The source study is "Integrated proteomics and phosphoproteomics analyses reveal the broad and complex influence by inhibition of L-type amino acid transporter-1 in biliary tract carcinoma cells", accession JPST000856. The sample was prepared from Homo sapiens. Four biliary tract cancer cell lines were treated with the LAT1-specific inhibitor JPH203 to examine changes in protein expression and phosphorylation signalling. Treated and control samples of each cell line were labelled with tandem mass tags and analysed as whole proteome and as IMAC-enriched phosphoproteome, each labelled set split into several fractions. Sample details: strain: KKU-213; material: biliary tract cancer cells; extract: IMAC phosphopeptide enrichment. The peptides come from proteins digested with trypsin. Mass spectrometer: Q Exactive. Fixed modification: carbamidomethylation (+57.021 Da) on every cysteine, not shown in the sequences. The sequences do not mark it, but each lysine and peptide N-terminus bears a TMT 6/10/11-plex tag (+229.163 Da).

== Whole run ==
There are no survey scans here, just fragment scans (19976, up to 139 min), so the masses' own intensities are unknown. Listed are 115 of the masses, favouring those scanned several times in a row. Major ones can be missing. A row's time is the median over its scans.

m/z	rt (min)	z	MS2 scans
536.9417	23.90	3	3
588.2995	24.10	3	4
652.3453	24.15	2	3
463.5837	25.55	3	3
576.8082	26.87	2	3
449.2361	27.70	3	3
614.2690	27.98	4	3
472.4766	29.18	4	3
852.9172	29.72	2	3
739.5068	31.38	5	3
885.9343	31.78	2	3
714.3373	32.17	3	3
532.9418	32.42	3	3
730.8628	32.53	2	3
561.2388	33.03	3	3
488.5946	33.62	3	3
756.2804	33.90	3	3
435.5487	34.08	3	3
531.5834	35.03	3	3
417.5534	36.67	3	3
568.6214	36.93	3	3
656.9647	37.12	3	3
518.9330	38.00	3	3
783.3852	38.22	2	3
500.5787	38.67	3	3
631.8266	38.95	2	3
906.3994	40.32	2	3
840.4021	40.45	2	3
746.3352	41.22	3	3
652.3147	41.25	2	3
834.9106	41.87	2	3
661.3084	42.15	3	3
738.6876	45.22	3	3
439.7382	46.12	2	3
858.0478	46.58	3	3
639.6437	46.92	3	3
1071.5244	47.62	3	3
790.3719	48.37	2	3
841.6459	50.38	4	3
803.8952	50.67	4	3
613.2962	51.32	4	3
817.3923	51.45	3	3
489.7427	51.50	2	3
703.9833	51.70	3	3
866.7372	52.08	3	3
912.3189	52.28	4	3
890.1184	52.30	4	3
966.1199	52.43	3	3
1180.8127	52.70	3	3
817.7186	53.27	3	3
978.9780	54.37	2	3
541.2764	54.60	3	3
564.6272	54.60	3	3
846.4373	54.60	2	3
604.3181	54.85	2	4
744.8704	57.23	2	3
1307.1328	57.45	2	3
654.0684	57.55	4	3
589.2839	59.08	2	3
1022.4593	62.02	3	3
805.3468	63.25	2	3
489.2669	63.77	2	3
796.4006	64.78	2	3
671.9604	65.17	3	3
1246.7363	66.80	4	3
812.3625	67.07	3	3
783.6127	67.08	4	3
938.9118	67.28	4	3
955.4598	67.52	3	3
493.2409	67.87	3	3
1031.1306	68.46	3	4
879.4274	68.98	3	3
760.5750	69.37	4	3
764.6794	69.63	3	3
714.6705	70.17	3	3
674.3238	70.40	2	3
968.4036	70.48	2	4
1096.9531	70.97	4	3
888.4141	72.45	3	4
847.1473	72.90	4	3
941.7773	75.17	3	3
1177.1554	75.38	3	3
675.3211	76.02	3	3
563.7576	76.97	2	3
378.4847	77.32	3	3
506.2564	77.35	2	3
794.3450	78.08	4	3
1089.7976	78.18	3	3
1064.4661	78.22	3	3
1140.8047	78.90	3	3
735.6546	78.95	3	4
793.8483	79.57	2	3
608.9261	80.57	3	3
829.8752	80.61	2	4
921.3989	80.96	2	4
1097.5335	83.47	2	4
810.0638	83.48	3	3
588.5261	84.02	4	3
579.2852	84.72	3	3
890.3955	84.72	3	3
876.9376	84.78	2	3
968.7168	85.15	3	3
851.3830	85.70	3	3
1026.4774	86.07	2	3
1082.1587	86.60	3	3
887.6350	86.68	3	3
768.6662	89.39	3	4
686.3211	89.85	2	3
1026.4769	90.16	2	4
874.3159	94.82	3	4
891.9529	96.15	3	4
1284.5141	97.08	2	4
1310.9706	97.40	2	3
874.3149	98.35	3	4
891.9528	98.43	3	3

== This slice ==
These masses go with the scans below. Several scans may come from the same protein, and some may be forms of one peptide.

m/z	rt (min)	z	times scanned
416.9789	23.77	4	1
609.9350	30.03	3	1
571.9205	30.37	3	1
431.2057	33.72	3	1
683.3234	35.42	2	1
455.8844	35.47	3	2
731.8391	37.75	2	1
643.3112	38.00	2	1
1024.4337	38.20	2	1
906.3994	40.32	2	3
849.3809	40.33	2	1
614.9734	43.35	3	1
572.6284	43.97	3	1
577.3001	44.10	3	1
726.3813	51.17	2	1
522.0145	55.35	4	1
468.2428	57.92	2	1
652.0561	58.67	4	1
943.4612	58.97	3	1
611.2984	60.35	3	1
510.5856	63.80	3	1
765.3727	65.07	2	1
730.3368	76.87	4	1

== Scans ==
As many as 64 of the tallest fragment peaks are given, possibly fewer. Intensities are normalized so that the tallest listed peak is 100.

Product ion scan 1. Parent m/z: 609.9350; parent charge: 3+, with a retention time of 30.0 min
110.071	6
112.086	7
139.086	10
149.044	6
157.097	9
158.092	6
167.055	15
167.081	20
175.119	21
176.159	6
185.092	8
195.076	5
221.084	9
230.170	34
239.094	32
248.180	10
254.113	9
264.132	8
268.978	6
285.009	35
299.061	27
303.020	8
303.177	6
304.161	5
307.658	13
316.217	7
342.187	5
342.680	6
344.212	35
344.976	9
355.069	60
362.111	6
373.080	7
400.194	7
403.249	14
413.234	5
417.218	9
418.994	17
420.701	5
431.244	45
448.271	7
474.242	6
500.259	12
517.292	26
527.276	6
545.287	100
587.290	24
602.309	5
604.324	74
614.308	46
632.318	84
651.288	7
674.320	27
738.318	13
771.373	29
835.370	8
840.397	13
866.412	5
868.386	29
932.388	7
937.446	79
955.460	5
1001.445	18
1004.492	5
Assignment: NSNSPPS[Phospho]PSSM[Oxidation]NQR
Confidence: 90%
Close rivals: NSNS[Phospho]PPSPSSM[Oxidation]NQR (10%)
These differ only in where the modification sits.
Assignments under the best match:
y1	175.119
y2	303.177
y3	417.218
y5	651.288
y6	738.318
y7	835.370
b1	344.212
b2	431.244
b3	545.287
b4	632.318
y1-NH3	158.092
y3-NH3	400.194
y4-CH4SO	500.259
y5-CH4SO	587.290
y6-CH4SO	674.320
y7-CH4SO	771.373
y9-H3PO4	1001.445
b2-H2O	413.234
b3-H2O	527.276
b4-H2O	614.308
a1	316.217
a2	403.249
a3	517.292
a4	604.324
internal PPS[Phospho]	362.111
imm R-NH3	112.086
cleaved tag	230.170

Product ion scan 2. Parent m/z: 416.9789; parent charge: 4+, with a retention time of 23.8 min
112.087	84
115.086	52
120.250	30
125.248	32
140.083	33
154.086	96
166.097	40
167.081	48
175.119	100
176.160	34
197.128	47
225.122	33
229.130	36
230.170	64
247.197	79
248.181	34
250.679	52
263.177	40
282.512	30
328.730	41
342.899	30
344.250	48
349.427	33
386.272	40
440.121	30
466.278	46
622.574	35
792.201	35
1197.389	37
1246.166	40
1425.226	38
Assignment: not identified

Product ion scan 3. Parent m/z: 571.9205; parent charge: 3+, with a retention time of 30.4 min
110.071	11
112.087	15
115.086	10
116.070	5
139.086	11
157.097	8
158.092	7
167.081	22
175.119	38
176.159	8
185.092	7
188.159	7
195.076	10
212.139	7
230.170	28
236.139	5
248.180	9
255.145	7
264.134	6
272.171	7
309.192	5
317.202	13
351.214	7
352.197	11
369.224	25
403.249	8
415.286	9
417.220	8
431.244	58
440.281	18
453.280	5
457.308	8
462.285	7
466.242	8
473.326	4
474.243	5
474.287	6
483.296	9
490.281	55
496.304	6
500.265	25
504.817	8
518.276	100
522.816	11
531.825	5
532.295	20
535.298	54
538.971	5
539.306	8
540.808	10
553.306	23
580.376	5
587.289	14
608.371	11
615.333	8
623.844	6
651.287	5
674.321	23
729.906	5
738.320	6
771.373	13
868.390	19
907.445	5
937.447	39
Relative to scan 1, the neutral mass is about 114.04 Da lighter. The peaks in common include that scan's y1, y3, y5 and y6. Shifted by that mass: that scan's b2 to 317.202 (b1 here), b3 to 431.244 (b2 here), b4 to 518.276 (b3 here).
Assignment: SNSPPS[Phospho]PSSM[Oxidation]NQR
Confidence: 95%
Close rivals: n/a
Assignments:
y1	175.119
y3	417.220
y5	651.287
y6	738.320
b1	317.202
b2	431.244
b3	518.276
b4	615.333
y1-NH3	158.092
y5-CH4SO	587.289
y6-CH4SO	674.321
y7-CH4SO	771.373
b3-H2O	500.265
a2	403.249
a3	490.281
imm R-NH3	112.087
cleaved tag	230.170

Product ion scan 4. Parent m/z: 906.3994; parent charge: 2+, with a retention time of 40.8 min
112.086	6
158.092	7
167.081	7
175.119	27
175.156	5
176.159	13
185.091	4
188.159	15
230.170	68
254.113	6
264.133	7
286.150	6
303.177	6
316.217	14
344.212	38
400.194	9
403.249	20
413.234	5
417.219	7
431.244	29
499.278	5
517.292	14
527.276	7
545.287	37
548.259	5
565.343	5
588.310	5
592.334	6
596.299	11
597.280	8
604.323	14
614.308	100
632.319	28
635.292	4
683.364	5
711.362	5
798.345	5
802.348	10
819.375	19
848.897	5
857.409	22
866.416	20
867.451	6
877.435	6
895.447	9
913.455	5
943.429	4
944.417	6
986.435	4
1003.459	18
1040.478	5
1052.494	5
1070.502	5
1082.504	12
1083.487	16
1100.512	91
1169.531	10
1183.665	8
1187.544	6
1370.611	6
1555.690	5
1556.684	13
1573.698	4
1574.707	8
Against scan 1, this peptide measures about 16.00 Da lighter. The peaks in common include that scan's b1, b2, b3, y1, y2 and y3. Shifted by that mass: scan 1's y5 to 635.292, y7 to 819.375.
Assignment: NSNS[Phospho]PPSPSSMNQR
Confidence: 99%
Close rivals: n/a
Assignments:
y1	175.119
y2	303.177
y3	417.219
y4	548.259
y5	635.292
y7	819.375
y9	1003.459
y10	1100.512
b1	344.212
b2	431.244
b3	545.287
y1-NH3	158.092
y2-NH3	286.150
y3-NH3	400.194
y7-NH3	802.348
y9-NH3	986.435
y10-H2O	1082.504
y10-NH3	1083.487
y11-H3PO4	1169.531
y13-H3PO4	1370.611
b2-H2O	413.234
b3-H2O	527.276
b4-H3PO4	614.308
b5-H3PO4	711.362
b7-H3PO4	895.447
a1	316.217
a2	403.249
a3	517.292
precursor-H3PO4^2+	857.409
internal PS-H2O	167.081
internal PS	185.091
imm R-NH3	112.086
cleaved tag	230.170

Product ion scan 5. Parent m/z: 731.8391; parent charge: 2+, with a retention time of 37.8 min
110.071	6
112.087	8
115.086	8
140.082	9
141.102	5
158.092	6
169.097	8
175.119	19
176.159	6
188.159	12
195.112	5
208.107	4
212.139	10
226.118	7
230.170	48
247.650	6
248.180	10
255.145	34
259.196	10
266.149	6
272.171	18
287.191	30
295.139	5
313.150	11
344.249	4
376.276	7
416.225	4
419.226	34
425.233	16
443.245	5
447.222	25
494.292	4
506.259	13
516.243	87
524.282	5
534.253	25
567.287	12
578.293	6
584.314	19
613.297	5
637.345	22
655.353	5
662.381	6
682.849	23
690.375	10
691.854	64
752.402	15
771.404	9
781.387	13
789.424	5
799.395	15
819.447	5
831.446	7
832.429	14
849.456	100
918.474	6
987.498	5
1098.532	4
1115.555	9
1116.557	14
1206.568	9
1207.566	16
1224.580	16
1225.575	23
Assignment: GCS[Phospho]PPAPAGSPR
Confidence: 99%
Close rivals: n/a
Assignments:
y1	175.119
y2	272.171
y4	416.225
y6	584.314
y7	655.353
y8	752.402
y9	849.456
y9^2+	425.233
b1	287.191
b2	447.222
y1-NH3	158.092
y2-NH3	255.145
y6-NH3	567.287
y7-H2O	637.345
y9-H2O	831.446
y9-NH3	832.429
y10-H3PO4	918.474
b3-H3PO4	516.243
b4-H3PO4	613.297
b6-H3PO4	781.387
a1	259.196
a2	419.226
precursor-H3PO4^2+	682.849
internal PA-CO	141.102
internal PA	169.097
internal PP	195.112
internal PAG	226.118
internal PPA	266.149
internal PAGS	313.150
imm R-NH3	112.087
cleaved tag	230.170

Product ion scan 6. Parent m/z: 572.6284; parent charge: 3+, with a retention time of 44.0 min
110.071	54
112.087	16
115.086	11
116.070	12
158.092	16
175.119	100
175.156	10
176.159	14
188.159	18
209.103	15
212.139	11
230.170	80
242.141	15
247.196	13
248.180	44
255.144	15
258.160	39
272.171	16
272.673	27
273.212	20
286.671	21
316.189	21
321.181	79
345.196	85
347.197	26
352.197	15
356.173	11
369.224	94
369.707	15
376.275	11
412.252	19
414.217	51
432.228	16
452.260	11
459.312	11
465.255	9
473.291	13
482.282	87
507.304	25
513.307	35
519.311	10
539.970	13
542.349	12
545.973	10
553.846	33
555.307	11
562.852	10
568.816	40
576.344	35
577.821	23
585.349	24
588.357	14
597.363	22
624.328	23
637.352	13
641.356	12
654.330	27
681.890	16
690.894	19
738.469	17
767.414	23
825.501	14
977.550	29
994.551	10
Assignment: ERGS[Phospho]PLLGDHAVR
Confidence: 90%
Close rivals: n/a
Assignments:
y1	175.119
y4	482.282
y6	654.330
y7	767.414
y9	977.550
b2^2+	258.160
b3^2+	286.671
y1-NH3	158.092
y4-NH3	465.255
b3-NH3	555.307
b4-H3PO4	641.356
b4-H3PO4^2+	321.181
b5-H3PO4^2+	369.707
b9-H3PO4^2+	568.816
precursor-H3PO4^3+	539.970
imm H	110.071
imm R-NH3	112.087
cleaved tag	230.170

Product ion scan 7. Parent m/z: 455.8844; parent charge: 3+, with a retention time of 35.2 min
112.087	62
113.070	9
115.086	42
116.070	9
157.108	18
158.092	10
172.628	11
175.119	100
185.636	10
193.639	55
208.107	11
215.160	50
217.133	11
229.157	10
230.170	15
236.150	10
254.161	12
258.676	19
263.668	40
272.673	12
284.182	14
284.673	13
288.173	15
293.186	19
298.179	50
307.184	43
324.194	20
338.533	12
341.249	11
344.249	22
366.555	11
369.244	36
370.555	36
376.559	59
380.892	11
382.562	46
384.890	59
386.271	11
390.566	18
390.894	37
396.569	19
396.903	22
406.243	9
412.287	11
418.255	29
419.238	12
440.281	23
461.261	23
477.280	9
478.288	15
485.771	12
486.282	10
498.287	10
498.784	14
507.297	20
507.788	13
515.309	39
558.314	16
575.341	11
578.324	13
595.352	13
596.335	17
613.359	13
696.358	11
Assignment: RAS[Phospho]S[Phospho]PFRR
Confidence: 99%
Close rivals: n/a
Assignments:
y1	175.119
y3	478.288
y4	575.341
y4^2+	288.173
b1	386.271
b1^2+	193.639
b2^2+	229.157
y1-H2O	157.108
y1-NH3	158.092
y3-NH3	461.261
y4-NH3	558.314
b2-NH3	440.281
b3-H3PO4^2+	263.668
imm R-NH3	112.087
cleaved tag	230.170

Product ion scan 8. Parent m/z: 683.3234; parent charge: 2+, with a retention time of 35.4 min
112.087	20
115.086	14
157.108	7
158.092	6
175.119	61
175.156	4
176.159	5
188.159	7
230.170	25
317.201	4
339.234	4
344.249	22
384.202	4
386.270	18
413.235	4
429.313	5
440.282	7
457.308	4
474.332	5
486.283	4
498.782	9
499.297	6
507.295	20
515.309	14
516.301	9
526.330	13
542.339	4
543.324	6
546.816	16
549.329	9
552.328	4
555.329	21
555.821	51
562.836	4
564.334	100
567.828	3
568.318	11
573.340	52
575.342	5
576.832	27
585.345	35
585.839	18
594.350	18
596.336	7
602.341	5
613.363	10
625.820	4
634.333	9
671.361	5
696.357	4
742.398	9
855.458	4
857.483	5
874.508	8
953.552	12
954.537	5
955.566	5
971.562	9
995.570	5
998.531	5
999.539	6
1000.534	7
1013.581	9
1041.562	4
The same neutral mass as scan 7, at another charge and at about the same time. The peaks in common include that scan's b1, y1 and y4.
Assignment: RAS[Phospho]S[Phospho]PFRR
Confidence: 99%
Close rivals: n/a
Assignments:
y1	175.119
y4	575.342
b1	386.270
b2	457.308
y1-H2O	157.108
y1-NH3	158.092
b2-NH3	440.282
b3-H3PO4	526.330
a2	429.313
precursor-H3PO4^2+	634.333
imm R-NH3	112.087
cleaved tag	230.170

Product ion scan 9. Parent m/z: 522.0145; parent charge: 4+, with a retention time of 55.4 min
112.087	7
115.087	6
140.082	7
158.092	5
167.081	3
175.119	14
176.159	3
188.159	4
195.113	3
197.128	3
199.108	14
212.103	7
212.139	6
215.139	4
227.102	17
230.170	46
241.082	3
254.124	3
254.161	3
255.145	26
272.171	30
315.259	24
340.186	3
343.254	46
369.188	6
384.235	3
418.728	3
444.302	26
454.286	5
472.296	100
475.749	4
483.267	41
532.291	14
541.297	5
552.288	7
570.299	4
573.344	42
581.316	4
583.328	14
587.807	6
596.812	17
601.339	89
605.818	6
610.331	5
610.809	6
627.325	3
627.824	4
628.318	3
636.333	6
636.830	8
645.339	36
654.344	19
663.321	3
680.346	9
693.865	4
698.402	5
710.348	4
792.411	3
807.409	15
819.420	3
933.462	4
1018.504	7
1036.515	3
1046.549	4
Assignment: LEEPPELNRQS[Phospho]PNPR
Confidence: 99%
Close rivals: n/a
Assignments:
y1	175.119
y2	272.171
y4	483.267
b1	343.254
b2	472.296
b3	601.339
y1-NH3	158.092
y2-H2O	254.161
y2-NH3	255.145
y3-NH3	369.188
y5-H3PO4	552.288
y6-H3PO4	680.346
y7-H3PO4^2+	418.728
y8-H3PO4^2+	475.749
y9-H3PO4^2+	532.291
y10-H3PO4^2+	596.812
y11-H3PO4^2+	645.339
y12-H3PO4^2+	693.865
b2-H2O	454.286
b3-H2O	583.328
a1	315.259
a2	444.302
a3	573.344
internal PP	195.113
internal EP-CO	199.108
internal PN	212.103
internal EP	227.102
internal PEL	340.186
internal LNR	384.235
internal PELNR	610.331
imm R-NH3	112.087
cleaved tag	230.170

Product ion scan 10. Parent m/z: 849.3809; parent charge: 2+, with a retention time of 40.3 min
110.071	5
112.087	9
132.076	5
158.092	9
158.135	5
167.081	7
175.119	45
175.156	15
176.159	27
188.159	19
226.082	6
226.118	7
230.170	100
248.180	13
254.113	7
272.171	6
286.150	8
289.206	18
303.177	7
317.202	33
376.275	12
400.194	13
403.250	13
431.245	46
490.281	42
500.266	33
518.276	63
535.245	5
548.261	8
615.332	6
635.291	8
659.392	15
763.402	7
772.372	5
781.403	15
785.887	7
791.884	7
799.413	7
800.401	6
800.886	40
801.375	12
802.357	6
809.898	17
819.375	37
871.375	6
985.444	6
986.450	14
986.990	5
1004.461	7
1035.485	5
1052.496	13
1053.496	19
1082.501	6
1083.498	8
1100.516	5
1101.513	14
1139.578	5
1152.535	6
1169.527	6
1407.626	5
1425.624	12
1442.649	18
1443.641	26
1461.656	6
Relative to scan 3, this peptide measures about 15.99 Da lighter. Shared peaks include that scan's b1, b2, b3, b4 and y1. Shifted by that mass: that scan's y5 to 635.291.
Assignment: SNSPPS[Phospho]PSSMNQR
Confidence: 95%
Close rivals: n/a
Assignments:
y1	175.119
y2	303.177
y4	548.261
y5	635.291
y7	819.375
b1	317.202
b2	431.245
b3	518.276
b4	615.332
y1-NH3	158.092
y2-NH3	286.150
y3-NH3	400.194
y7-NH3	802.357
y9-H3PO4	985.444
y10-H3PO4	1082.501
y11-H3PO4	1169.527
b3-H2O	500.266
b6-H3PO4	781.403
a1	289.206
a2	403.250
a3	490.281
imm R-NH3	112.087
cleaved tag	230.170
y10-H3PO4 13C	1083.498

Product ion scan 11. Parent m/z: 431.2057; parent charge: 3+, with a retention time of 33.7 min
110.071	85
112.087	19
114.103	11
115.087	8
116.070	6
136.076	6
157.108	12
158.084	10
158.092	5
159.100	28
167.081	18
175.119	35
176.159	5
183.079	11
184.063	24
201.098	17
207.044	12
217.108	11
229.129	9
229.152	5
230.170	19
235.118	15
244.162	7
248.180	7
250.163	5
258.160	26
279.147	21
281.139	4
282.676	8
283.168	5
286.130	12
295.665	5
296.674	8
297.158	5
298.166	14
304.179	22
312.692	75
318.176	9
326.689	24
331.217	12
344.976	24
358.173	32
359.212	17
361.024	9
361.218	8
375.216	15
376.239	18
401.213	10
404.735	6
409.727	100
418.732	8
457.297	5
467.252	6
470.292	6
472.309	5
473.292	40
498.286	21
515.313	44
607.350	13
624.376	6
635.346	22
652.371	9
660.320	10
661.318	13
Assignment: no reliable match

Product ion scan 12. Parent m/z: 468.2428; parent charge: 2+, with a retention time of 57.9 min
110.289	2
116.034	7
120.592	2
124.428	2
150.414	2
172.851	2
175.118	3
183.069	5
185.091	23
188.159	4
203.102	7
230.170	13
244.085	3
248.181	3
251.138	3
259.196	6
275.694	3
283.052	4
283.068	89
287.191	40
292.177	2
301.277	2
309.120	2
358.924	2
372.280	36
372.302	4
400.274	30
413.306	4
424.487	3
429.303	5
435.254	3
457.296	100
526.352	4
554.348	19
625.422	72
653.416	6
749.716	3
Assignment: GLGPVPS[Phospho]
Confidence: 99%
Close rivals: n/a
Assignments:
y2	283.068
b1	287.191
b2	400.274
b3	457.296
b4	554.348
b5	653.416
y2-H3PO4	185.091
a1	259.196
a2	372.280
a3	429.303
a4	526.352
a5	625.422
cleaved tag	230.170

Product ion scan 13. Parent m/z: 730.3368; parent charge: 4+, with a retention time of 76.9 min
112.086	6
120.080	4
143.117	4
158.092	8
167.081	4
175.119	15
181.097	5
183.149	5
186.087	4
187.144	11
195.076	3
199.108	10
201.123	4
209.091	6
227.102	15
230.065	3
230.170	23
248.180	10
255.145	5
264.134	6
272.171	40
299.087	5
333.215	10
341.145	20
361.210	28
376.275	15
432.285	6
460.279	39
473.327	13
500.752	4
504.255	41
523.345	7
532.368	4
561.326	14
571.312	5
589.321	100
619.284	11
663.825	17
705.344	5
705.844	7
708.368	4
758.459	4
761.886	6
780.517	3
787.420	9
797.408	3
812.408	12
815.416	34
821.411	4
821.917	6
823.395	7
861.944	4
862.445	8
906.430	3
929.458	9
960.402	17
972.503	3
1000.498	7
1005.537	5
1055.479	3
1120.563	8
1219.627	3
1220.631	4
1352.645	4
Assignment: MVEPENAVTIT[Phospho]PLRPEDDYS[Phospho]PR
Confidence: 70%
Close rivals: MVEPENAVT[Phospho]ITPLRPEDDYS[Phospho]PR (25%)
These differ only in where the modification sits.
Assignments under the best match:
y1	175.119
y2	272.171
b1	361.210
b2	460.279
b3	589.321
b5	815.416
b6	929.458
b7	1000.498
y1-NH3	158.092
y2-NH3	255.145
y4-H3PO4	504.255
y5-H3PO4	619.284
y8-H3PO4	960.402
y11-H3PO4^2+	663.825
b3-H2O	571.312
b5-H2O	797.408
a1	333.215
a2	432.285
a3	561.326
a5	787.420
a7	972.503
precursor-H3PO4^4+	705.844
internal NA	186.087
internal EP-CO	199.108
internal VT	201.123
internal EP-H2O	209.091
internal EP	227.102
internal PEN	341.145
internal PLRPED	708.368
imm R-NH3	112.086
cleaved tag	230.170

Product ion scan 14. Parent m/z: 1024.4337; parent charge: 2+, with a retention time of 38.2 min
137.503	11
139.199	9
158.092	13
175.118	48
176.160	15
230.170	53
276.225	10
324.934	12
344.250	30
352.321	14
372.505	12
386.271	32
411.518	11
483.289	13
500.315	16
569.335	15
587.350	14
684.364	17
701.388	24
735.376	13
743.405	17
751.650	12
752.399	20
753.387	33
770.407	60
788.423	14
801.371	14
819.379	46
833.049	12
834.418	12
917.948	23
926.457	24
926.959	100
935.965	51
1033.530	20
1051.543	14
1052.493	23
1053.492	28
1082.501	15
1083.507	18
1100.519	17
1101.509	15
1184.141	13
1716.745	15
Assignment: RNSNS[Phospho]PPS[Phospho]PSSMNQR
Confidence: 75%
Close rivals: RNSNSPPS[Phospho]PSS[Phospho]MNQR (10%); RNSNSPPS[Phospho]PS[Phospho]SMNQR (5%); RNSNS[Phospho]PPSPSS[Phospho]MNQR (5%)
These differ only in where the modification sits.
Assignments under the best match:
y1	175.118
y7	819.379
b1	386.271
b2	500.315
b3	587.350
b4	701.388
y1-NH3	158.092
y7-H2O	801.371
y10-H3PO4	1082.501
b2-NH3	483.289
b3-H2O	569.335
b4-NH3	684.364
b5-H3PO4	770.407
cleaved tag	230.170
y10-H3PO4 13C	1083.507

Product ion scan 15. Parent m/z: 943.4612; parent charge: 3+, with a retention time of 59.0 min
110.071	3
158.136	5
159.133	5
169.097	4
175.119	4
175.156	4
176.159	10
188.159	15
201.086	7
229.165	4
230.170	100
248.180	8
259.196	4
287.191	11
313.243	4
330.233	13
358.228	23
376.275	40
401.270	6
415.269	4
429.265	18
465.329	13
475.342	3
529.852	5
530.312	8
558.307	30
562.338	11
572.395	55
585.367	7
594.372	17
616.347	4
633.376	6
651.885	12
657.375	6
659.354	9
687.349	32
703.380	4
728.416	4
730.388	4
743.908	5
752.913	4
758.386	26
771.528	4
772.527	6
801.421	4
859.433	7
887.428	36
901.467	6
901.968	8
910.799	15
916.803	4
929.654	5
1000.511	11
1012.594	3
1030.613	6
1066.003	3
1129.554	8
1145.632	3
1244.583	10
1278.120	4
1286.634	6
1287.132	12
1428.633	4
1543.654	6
Assignment: GAAEEAELEDS[Phospho]DDEEKPVK
Confidence: 99%
Close rivals: n/a
Assignments:
y1	376.275
y2	475.342
y3	572.395
y4	929.654
y4^2+	465.329
y5^2+	529.852
y6^2+	594.372
y7^2+	651.885
b1	287.191
b2	358.228
b3	429.265
b4	558.307
b5	687.349
b6	758.386
b7	887.428
b8	1000.511
b9	1129.554
b10	1244.583
y6-H2O^2+	585.367
y9-H3PO4^2+	743.908
y10-H3PO4^2+	801.421
b12-H3PO4	1428.633
b13-H3PO4	1543.654
a1	259.196
a2	330.233
a3	401.270
a4	530.312
a5	659.354
a6	730.388
a7	859.433
precursor-H3PO4^3+	910.799
internal AE	201.086
internal EEK	616.347
cleaved tag	230.170

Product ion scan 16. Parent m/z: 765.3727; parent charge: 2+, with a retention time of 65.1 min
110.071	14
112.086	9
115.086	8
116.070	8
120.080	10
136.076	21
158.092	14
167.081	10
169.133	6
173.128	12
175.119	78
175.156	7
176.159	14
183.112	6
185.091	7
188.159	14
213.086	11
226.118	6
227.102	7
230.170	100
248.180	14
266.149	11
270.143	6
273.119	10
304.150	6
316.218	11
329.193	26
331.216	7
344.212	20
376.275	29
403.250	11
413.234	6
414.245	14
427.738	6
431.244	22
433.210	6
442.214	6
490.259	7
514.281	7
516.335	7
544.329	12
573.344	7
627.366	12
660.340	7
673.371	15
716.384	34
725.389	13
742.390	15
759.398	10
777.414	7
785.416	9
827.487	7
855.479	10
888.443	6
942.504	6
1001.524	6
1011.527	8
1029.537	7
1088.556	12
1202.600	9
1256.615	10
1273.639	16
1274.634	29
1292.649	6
Assignment: NSLES[Phospho]ISSIDR
Confidence: 70%
Close rivals: NSLESIS[Phospho]SIDR (25%)
These differ only in where the modification sits.
Assignments under the best match:
y1	175.119
y4	490.259
b1	344.212
b2	431.244
b3	544.329
b4	673.371
y1-NH3	158.092
y2-NH3	273.119
y7-H3PO4	759.398
y8-H3PO4	888.443
y9-H3PO4	1001.524
y10-H3PO4	1088.556
b2-H2O	413.234
b5-H3PO4	742.390
b6-H3PO4	855.479
b7-H3PO4	942.504
b8-H3PO4	1029.537
a1	316.218
a2	403.250
a3	516.335
precursor-H3PO4^2+	716.384
imm R-NH3	112.086
cleaved tag	230.170

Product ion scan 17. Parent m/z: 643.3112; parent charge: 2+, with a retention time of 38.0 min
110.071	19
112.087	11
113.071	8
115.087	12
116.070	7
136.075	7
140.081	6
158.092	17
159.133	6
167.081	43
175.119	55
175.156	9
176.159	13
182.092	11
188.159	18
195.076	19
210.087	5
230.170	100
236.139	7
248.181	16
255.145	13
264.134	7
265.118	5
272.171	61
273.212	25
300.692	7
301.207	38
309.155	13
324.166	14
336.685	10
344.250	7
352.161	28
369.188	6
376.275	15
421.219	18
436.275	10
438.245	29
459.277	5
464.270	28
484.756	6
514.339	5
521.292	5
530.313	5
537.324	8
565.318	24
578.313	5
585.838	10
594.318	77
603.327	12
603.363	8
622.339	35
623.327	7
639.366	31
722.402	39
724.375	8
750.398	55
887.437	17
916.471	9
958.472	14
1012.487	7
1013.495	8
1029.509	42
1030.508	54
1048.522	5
Assignment: ASQS[Phospho]IWER
Confidence: 40%
Close rivals: AS[Phospho]QSIWER (5%)
These differ only in where the modification sits.
Assignments under the best match:
y1	175.119
y4	603.327
b1	301.207
y1-NH3	158.092
y7-H3PO4	887.437
a1	273.212
precursor-H3PO4^2+	594.318
imm R-NH3	112.087
cleaved tag	230.170

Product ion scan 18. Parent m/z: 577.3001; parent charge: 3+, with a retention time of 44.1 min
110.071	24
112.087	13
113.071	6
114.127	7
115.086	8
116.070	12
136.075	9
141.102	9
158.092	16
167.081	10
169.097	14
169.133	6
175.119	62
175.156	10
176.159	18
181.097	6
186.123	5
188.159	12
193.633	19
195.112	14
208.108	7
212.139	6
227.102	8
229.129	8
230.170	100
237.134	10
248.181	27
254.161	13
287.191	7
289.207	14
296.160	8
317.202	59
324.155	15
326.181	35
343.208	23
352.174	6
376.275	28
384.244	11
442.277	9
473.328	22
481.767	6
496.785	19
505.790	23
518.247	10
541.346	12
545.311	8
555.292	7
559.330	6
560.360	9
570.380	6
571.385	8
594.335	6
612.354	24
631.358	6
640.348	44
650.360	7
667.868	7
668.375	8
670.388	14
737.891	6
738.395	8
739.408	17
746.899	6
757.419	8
Assignment: SPPEPRS[Phospho]EVVPAR
Confidence: 99%
Close rivals: n/a
Assignments:
y1	175.119
y3	343.208
y4	442.277
y5	541.346
y6	670.388
b1	317.202
b4	640.348
y1-NH3	158.092
y2-NH3	229.129
y3-NH3	326.181
y7-H3PO4	739.408
y9-H3PO4^2+	496.785
b7-H3PO4^2+	481.767
a1	289.207
a4	612.354
internal PPE	324.155
imm R-NH3	112.087
cleaved tag	230.170

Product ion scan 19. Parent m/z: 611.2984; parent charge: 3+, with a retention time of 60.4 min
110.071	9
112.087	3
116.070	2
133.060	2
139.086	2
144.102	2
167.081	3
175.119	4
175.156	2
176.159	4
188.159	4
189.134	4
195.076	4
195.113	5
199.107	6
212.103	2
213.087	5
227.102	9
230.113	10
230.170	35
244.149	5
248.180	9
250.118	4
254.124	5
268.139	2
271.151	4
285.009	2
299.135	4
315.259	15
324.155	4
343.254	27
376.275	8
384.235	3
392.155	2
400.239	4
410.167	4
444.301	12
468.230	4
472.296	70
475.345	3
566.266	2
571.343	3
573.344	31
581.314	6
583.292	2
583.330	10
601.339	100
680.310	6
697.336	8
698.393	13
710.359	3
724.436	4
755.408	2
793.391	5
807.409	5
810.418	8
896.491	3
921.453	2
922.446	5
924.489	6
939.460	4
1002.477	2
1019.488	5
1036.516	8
Against scan 9, the neutral mass is about 253.16 Da lighter. The peaks in common include that scan's b1, b2 and b3. Moved by the same mass: that scan's y4 to 230.113 (y2 here).
Assignment: LEEPPELNRQS[Phospho]PN
Confidence: 99%
Close rivals: n/a
Assignments:
y1	133.060
y2	230.113
b1	343.254
b2	472.296
b3	601.339
b4	698.393
b6	924.489
y2-H2O	212.103
y2-NH3	213.087
y3-H3PO4	299.135
y5-H3PO4	583.292
y6-H3PO4	697.336
y7-H3PO4	810.418
y8-H3PO4	939.460
y9-H3PO4	1036.516
b3-H2O	583.330
a1	315.259
a2	444.301
a3	573.344
a6	896.491
internal PP	195.113
internal EP-CO	199.107
internal EP	227.102
internal NR	271.151
internal EPP	324.155
internal LNR	384.235
imm R-NH3	112.087
cleaved tag	230.170

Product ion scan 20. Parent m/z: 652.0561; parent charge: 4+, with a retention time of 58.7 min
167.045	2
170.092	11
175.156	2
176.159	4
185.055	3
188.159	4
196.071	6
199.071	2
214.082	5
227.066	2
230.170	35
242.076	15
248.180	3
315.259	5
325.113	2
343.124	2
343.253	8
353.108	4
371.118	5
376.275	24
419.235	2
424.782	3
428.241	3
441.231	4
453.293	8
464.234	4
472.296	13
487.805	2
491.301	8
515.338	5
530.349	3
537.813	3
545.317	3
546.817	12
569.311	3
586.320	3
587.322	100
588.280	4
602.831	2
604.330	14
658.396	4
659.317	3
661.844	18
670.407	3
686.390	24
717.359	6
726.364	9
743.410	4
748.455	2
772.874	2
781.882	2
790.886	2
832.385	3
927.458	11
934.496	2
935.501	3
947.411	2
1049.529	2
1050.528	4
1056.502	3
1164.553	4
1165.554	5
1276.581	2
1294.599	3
Assignment: unassigned

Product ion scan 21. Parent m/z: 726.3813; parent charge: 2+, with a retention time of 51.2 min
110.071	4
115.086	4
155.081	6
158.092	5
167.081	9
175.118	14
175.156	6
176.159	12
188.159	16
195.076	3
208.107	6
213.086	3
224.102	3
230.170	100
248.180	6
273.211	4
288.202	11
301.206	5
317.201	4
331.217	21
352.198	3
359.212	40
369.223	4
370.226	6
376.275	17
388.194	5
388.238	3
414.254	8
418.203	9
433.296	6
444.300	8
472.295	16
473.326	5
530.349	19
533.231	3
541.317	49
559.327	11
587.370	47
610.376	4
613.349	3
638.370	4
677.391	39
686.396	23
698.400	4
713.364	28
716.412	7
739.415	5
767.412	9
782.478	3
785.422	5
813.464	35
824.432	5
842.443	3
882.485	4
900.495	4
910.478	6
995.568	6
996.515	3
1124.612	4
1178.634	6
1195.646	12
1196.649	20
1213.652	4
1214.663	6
Assignment: ELS[Phospho]PEGPGK
Confidence: 99%
Close rivals: n/a
Assignments:
y1	376.275
y2	433.296
y3	530.349
y4	587.370
y5	716.412
y6	813.464
b1	359.212
b2	472.295
y5-H2O	698.400
y7-H3PO4	882.485
y8-H3PO4	995.568
b3-H3PO4	541.317
b4-H3PO4	638.370
b5-H3PO4	767.412
b6-H3PO4	824.432
a1	331.217
a2	444.300
precursor-H3PO4^2+	677.391
internal GP	155.081
cleaved tag	230.170

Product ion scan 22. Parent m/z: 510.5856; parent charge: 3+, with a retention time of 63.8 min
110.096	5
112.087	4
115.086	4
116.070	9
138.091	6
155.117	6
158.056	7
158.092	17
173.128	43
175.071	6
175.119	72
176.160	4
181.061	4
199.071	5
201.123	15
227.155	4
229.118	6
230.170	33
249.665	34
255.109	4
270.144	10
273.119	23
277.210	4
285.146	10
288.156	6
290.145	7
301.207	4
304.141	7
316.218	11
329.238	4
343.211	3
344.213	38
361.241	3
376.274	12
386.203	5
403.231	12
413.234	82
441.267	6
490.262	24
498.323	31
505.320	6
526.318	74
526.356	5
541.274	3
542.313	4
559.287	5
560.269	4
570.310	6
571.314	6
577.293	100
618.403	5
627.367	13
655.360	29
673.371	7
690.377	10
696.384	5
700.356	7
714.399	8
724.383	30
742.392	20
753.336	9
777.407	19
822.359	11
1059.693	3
Assignment: NS[Phospho]LESISSIDR
Confidence: 99%
Close rivals: n/a
Assignments:
y1	175.119
y2	290.145
y3	403.231
y4	490.262
y5	577.293
y6	690.377
y7	777.407
b1	344.213
b4	753.336
y1-NH3	158.092
y2-NH3	273.119
y3-NH3	386.203
y5-H2O	559.287
y5-NH3	560.269
b2-H3PO4	413.234
b3-H3PO4	526.318
b4-H3PO4	655.360
b5-H3PO4	742.392
b5-H2O	822.359
a1	316.218
internal SI-CO	173.128
internal SS	175.071
internal SI	201.123
internal ID	229.118
internal SIS-H2O	270.144
internal SIS	288.156
imm R-NH3	112.087
cleaved tag	230.170

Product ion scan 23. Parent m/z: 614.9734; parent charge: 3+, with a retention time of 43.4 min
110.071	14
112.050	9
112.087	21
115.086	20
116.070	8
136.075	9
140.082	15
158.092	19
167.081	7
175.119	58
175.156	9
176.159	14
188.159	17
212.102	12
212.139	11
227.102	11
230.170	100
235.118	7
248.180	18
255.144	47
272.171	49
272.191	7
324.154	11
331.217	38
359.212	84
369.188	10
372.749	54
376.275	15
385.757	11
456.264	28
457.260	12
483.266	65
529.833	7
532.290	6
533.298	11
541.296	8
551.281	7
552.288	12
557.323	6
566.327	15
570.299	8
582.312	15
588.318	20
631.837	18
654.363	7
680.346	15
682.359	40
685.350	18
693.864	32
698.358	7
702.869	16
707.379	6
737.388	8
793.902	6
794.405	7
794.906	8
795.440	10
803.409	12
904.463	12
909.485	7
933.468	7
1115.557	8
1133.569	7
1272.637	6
Compared with scan 9, this peptide measures about 242.13 Da lighter. The peaks in common include scan 9's y1, y2 and y4. Moved by the same mass: scan 9's b3 to 359.212 (b1 here).
Assignment: EPPELNRQS[Phospho]PNPR
Confidence: 99%
Close rivals: n/a
Assignments:
y1	175.119
y2	272.171
y4	483.266
b1	359.212
b2	456.264
b4	682.359
b5	795.440
b6	909.485
b7^2+	533.298
y1-NH3	158.092
y2-NH3	255.144
y3-NH3	369.188
y5-H3PO4	552.288
y6-H3PO4	680.346
y9-H3PO4^2+	532.290
y12-H3PO4^2+	693.864
b8-H2O^2+	588.318
b9-H3PO4^2+	631.837
b11-H3PO4^2+	737.388
a1	331.217
a4	654.363
precursor-H3PO4^3+	582.312
internal PN	212.102
internal PE	227.102
internal PPE	324.154
internal PPELN	551.281
internal PPELNR	707.379
imm R-NH3	112.087
cleaved tag	230.170

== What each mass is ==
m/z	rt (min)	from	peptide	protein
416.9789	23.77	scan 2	unknown	-
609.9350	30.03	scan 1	NSNSPPS[Phospho]PSSM[Oxidation]NQR (site uncertain)	IRF2BP2
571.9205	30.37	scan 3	SNSPPS[Phospho]PSSM[Oxidation]NQR	IRF2BP2
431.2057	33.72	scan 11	unknown	-
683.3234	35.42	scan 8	RAS[Phospho]S[Phospho]PFRR	NOLC1
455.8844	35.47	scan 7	RAS[Phospho]S[Phospho]PFRR	NOLC1
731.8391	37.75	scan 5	GCS[Phospho]PPAPAGSPR	FAM117A
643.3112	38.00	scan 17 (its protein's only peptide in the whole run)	ASQS[Phospho]IWER (only a guess)	ELFN1, if the peptide is right (rests on one peptide)
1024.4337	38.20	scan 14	RNSNS[Phospho]PPS[Phospho]PSSMNQR (site uncertain)	IRF2BP2
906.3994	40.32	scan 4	NSNS[Phospho]PPSPSSMNQR	IRF2BP2
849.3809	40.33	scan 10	SNSPPS[Phospho]PSSMNQR	IRF2BP2
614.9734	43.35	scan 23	EPPELNRQS[Phospho]PNPR	IRF2BP2
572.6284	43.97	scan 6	ERGS[Phospho]PLLGDHAVR	FAM117A
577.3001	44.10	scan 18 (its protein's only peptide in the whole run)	SPPEPRS[Phospho]EVVPAR	RIPK4 (rests on one peptide)
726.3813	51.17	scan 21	ELS[Phospho]PEGPGK	SCRIB
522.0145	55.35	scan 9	LEEPPELNRQS[Phospho]PNPR	IRF2BP2
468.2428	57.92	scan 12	GLGPVPS[Phospho]	SCRIB
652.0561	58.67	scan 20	unknown	-
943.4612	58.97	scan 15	GAAEEAELEDS[Phospho]DDEEKPVK	TFIP11
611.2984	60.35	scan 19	LEEPPELNRQS[Phospho]PN	IRF2BP2
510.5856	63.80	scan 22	NS[Phospho]LESISSIDR	SCRIB
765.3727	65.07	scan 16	NSLES[Phospho]ISSIDR (site uncertain)	SCRIB
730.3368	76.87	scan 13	MVEPENAVTIT[Phospho]PLRPEDDYS[Phospho]PR (site uncertain)	SCRIB

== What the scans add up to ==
- Scans 1, 3, 4, 9, 10, 14, 19 and 23: 6 peptides of Interferon regulatory factor 2-binding protein 2 (IRF2BP2, Q7Z5L9). These scans cover residues 165-179 and 453-467 of its 587 residues.
- Scans 5 and 6: 2 peptides of Protein FAM117A (FAM117A, Q9C073). These scans cover residues 27-38 and 175-187 of its 453 residues.
- Scans 12, 13, 16, 21 and 22: 4 peptides of Protein scribble homolog (SCRIB, Q14160). These scans cover residues 816-837, 1219-1238 and 1649-1655 of its 1655 residues.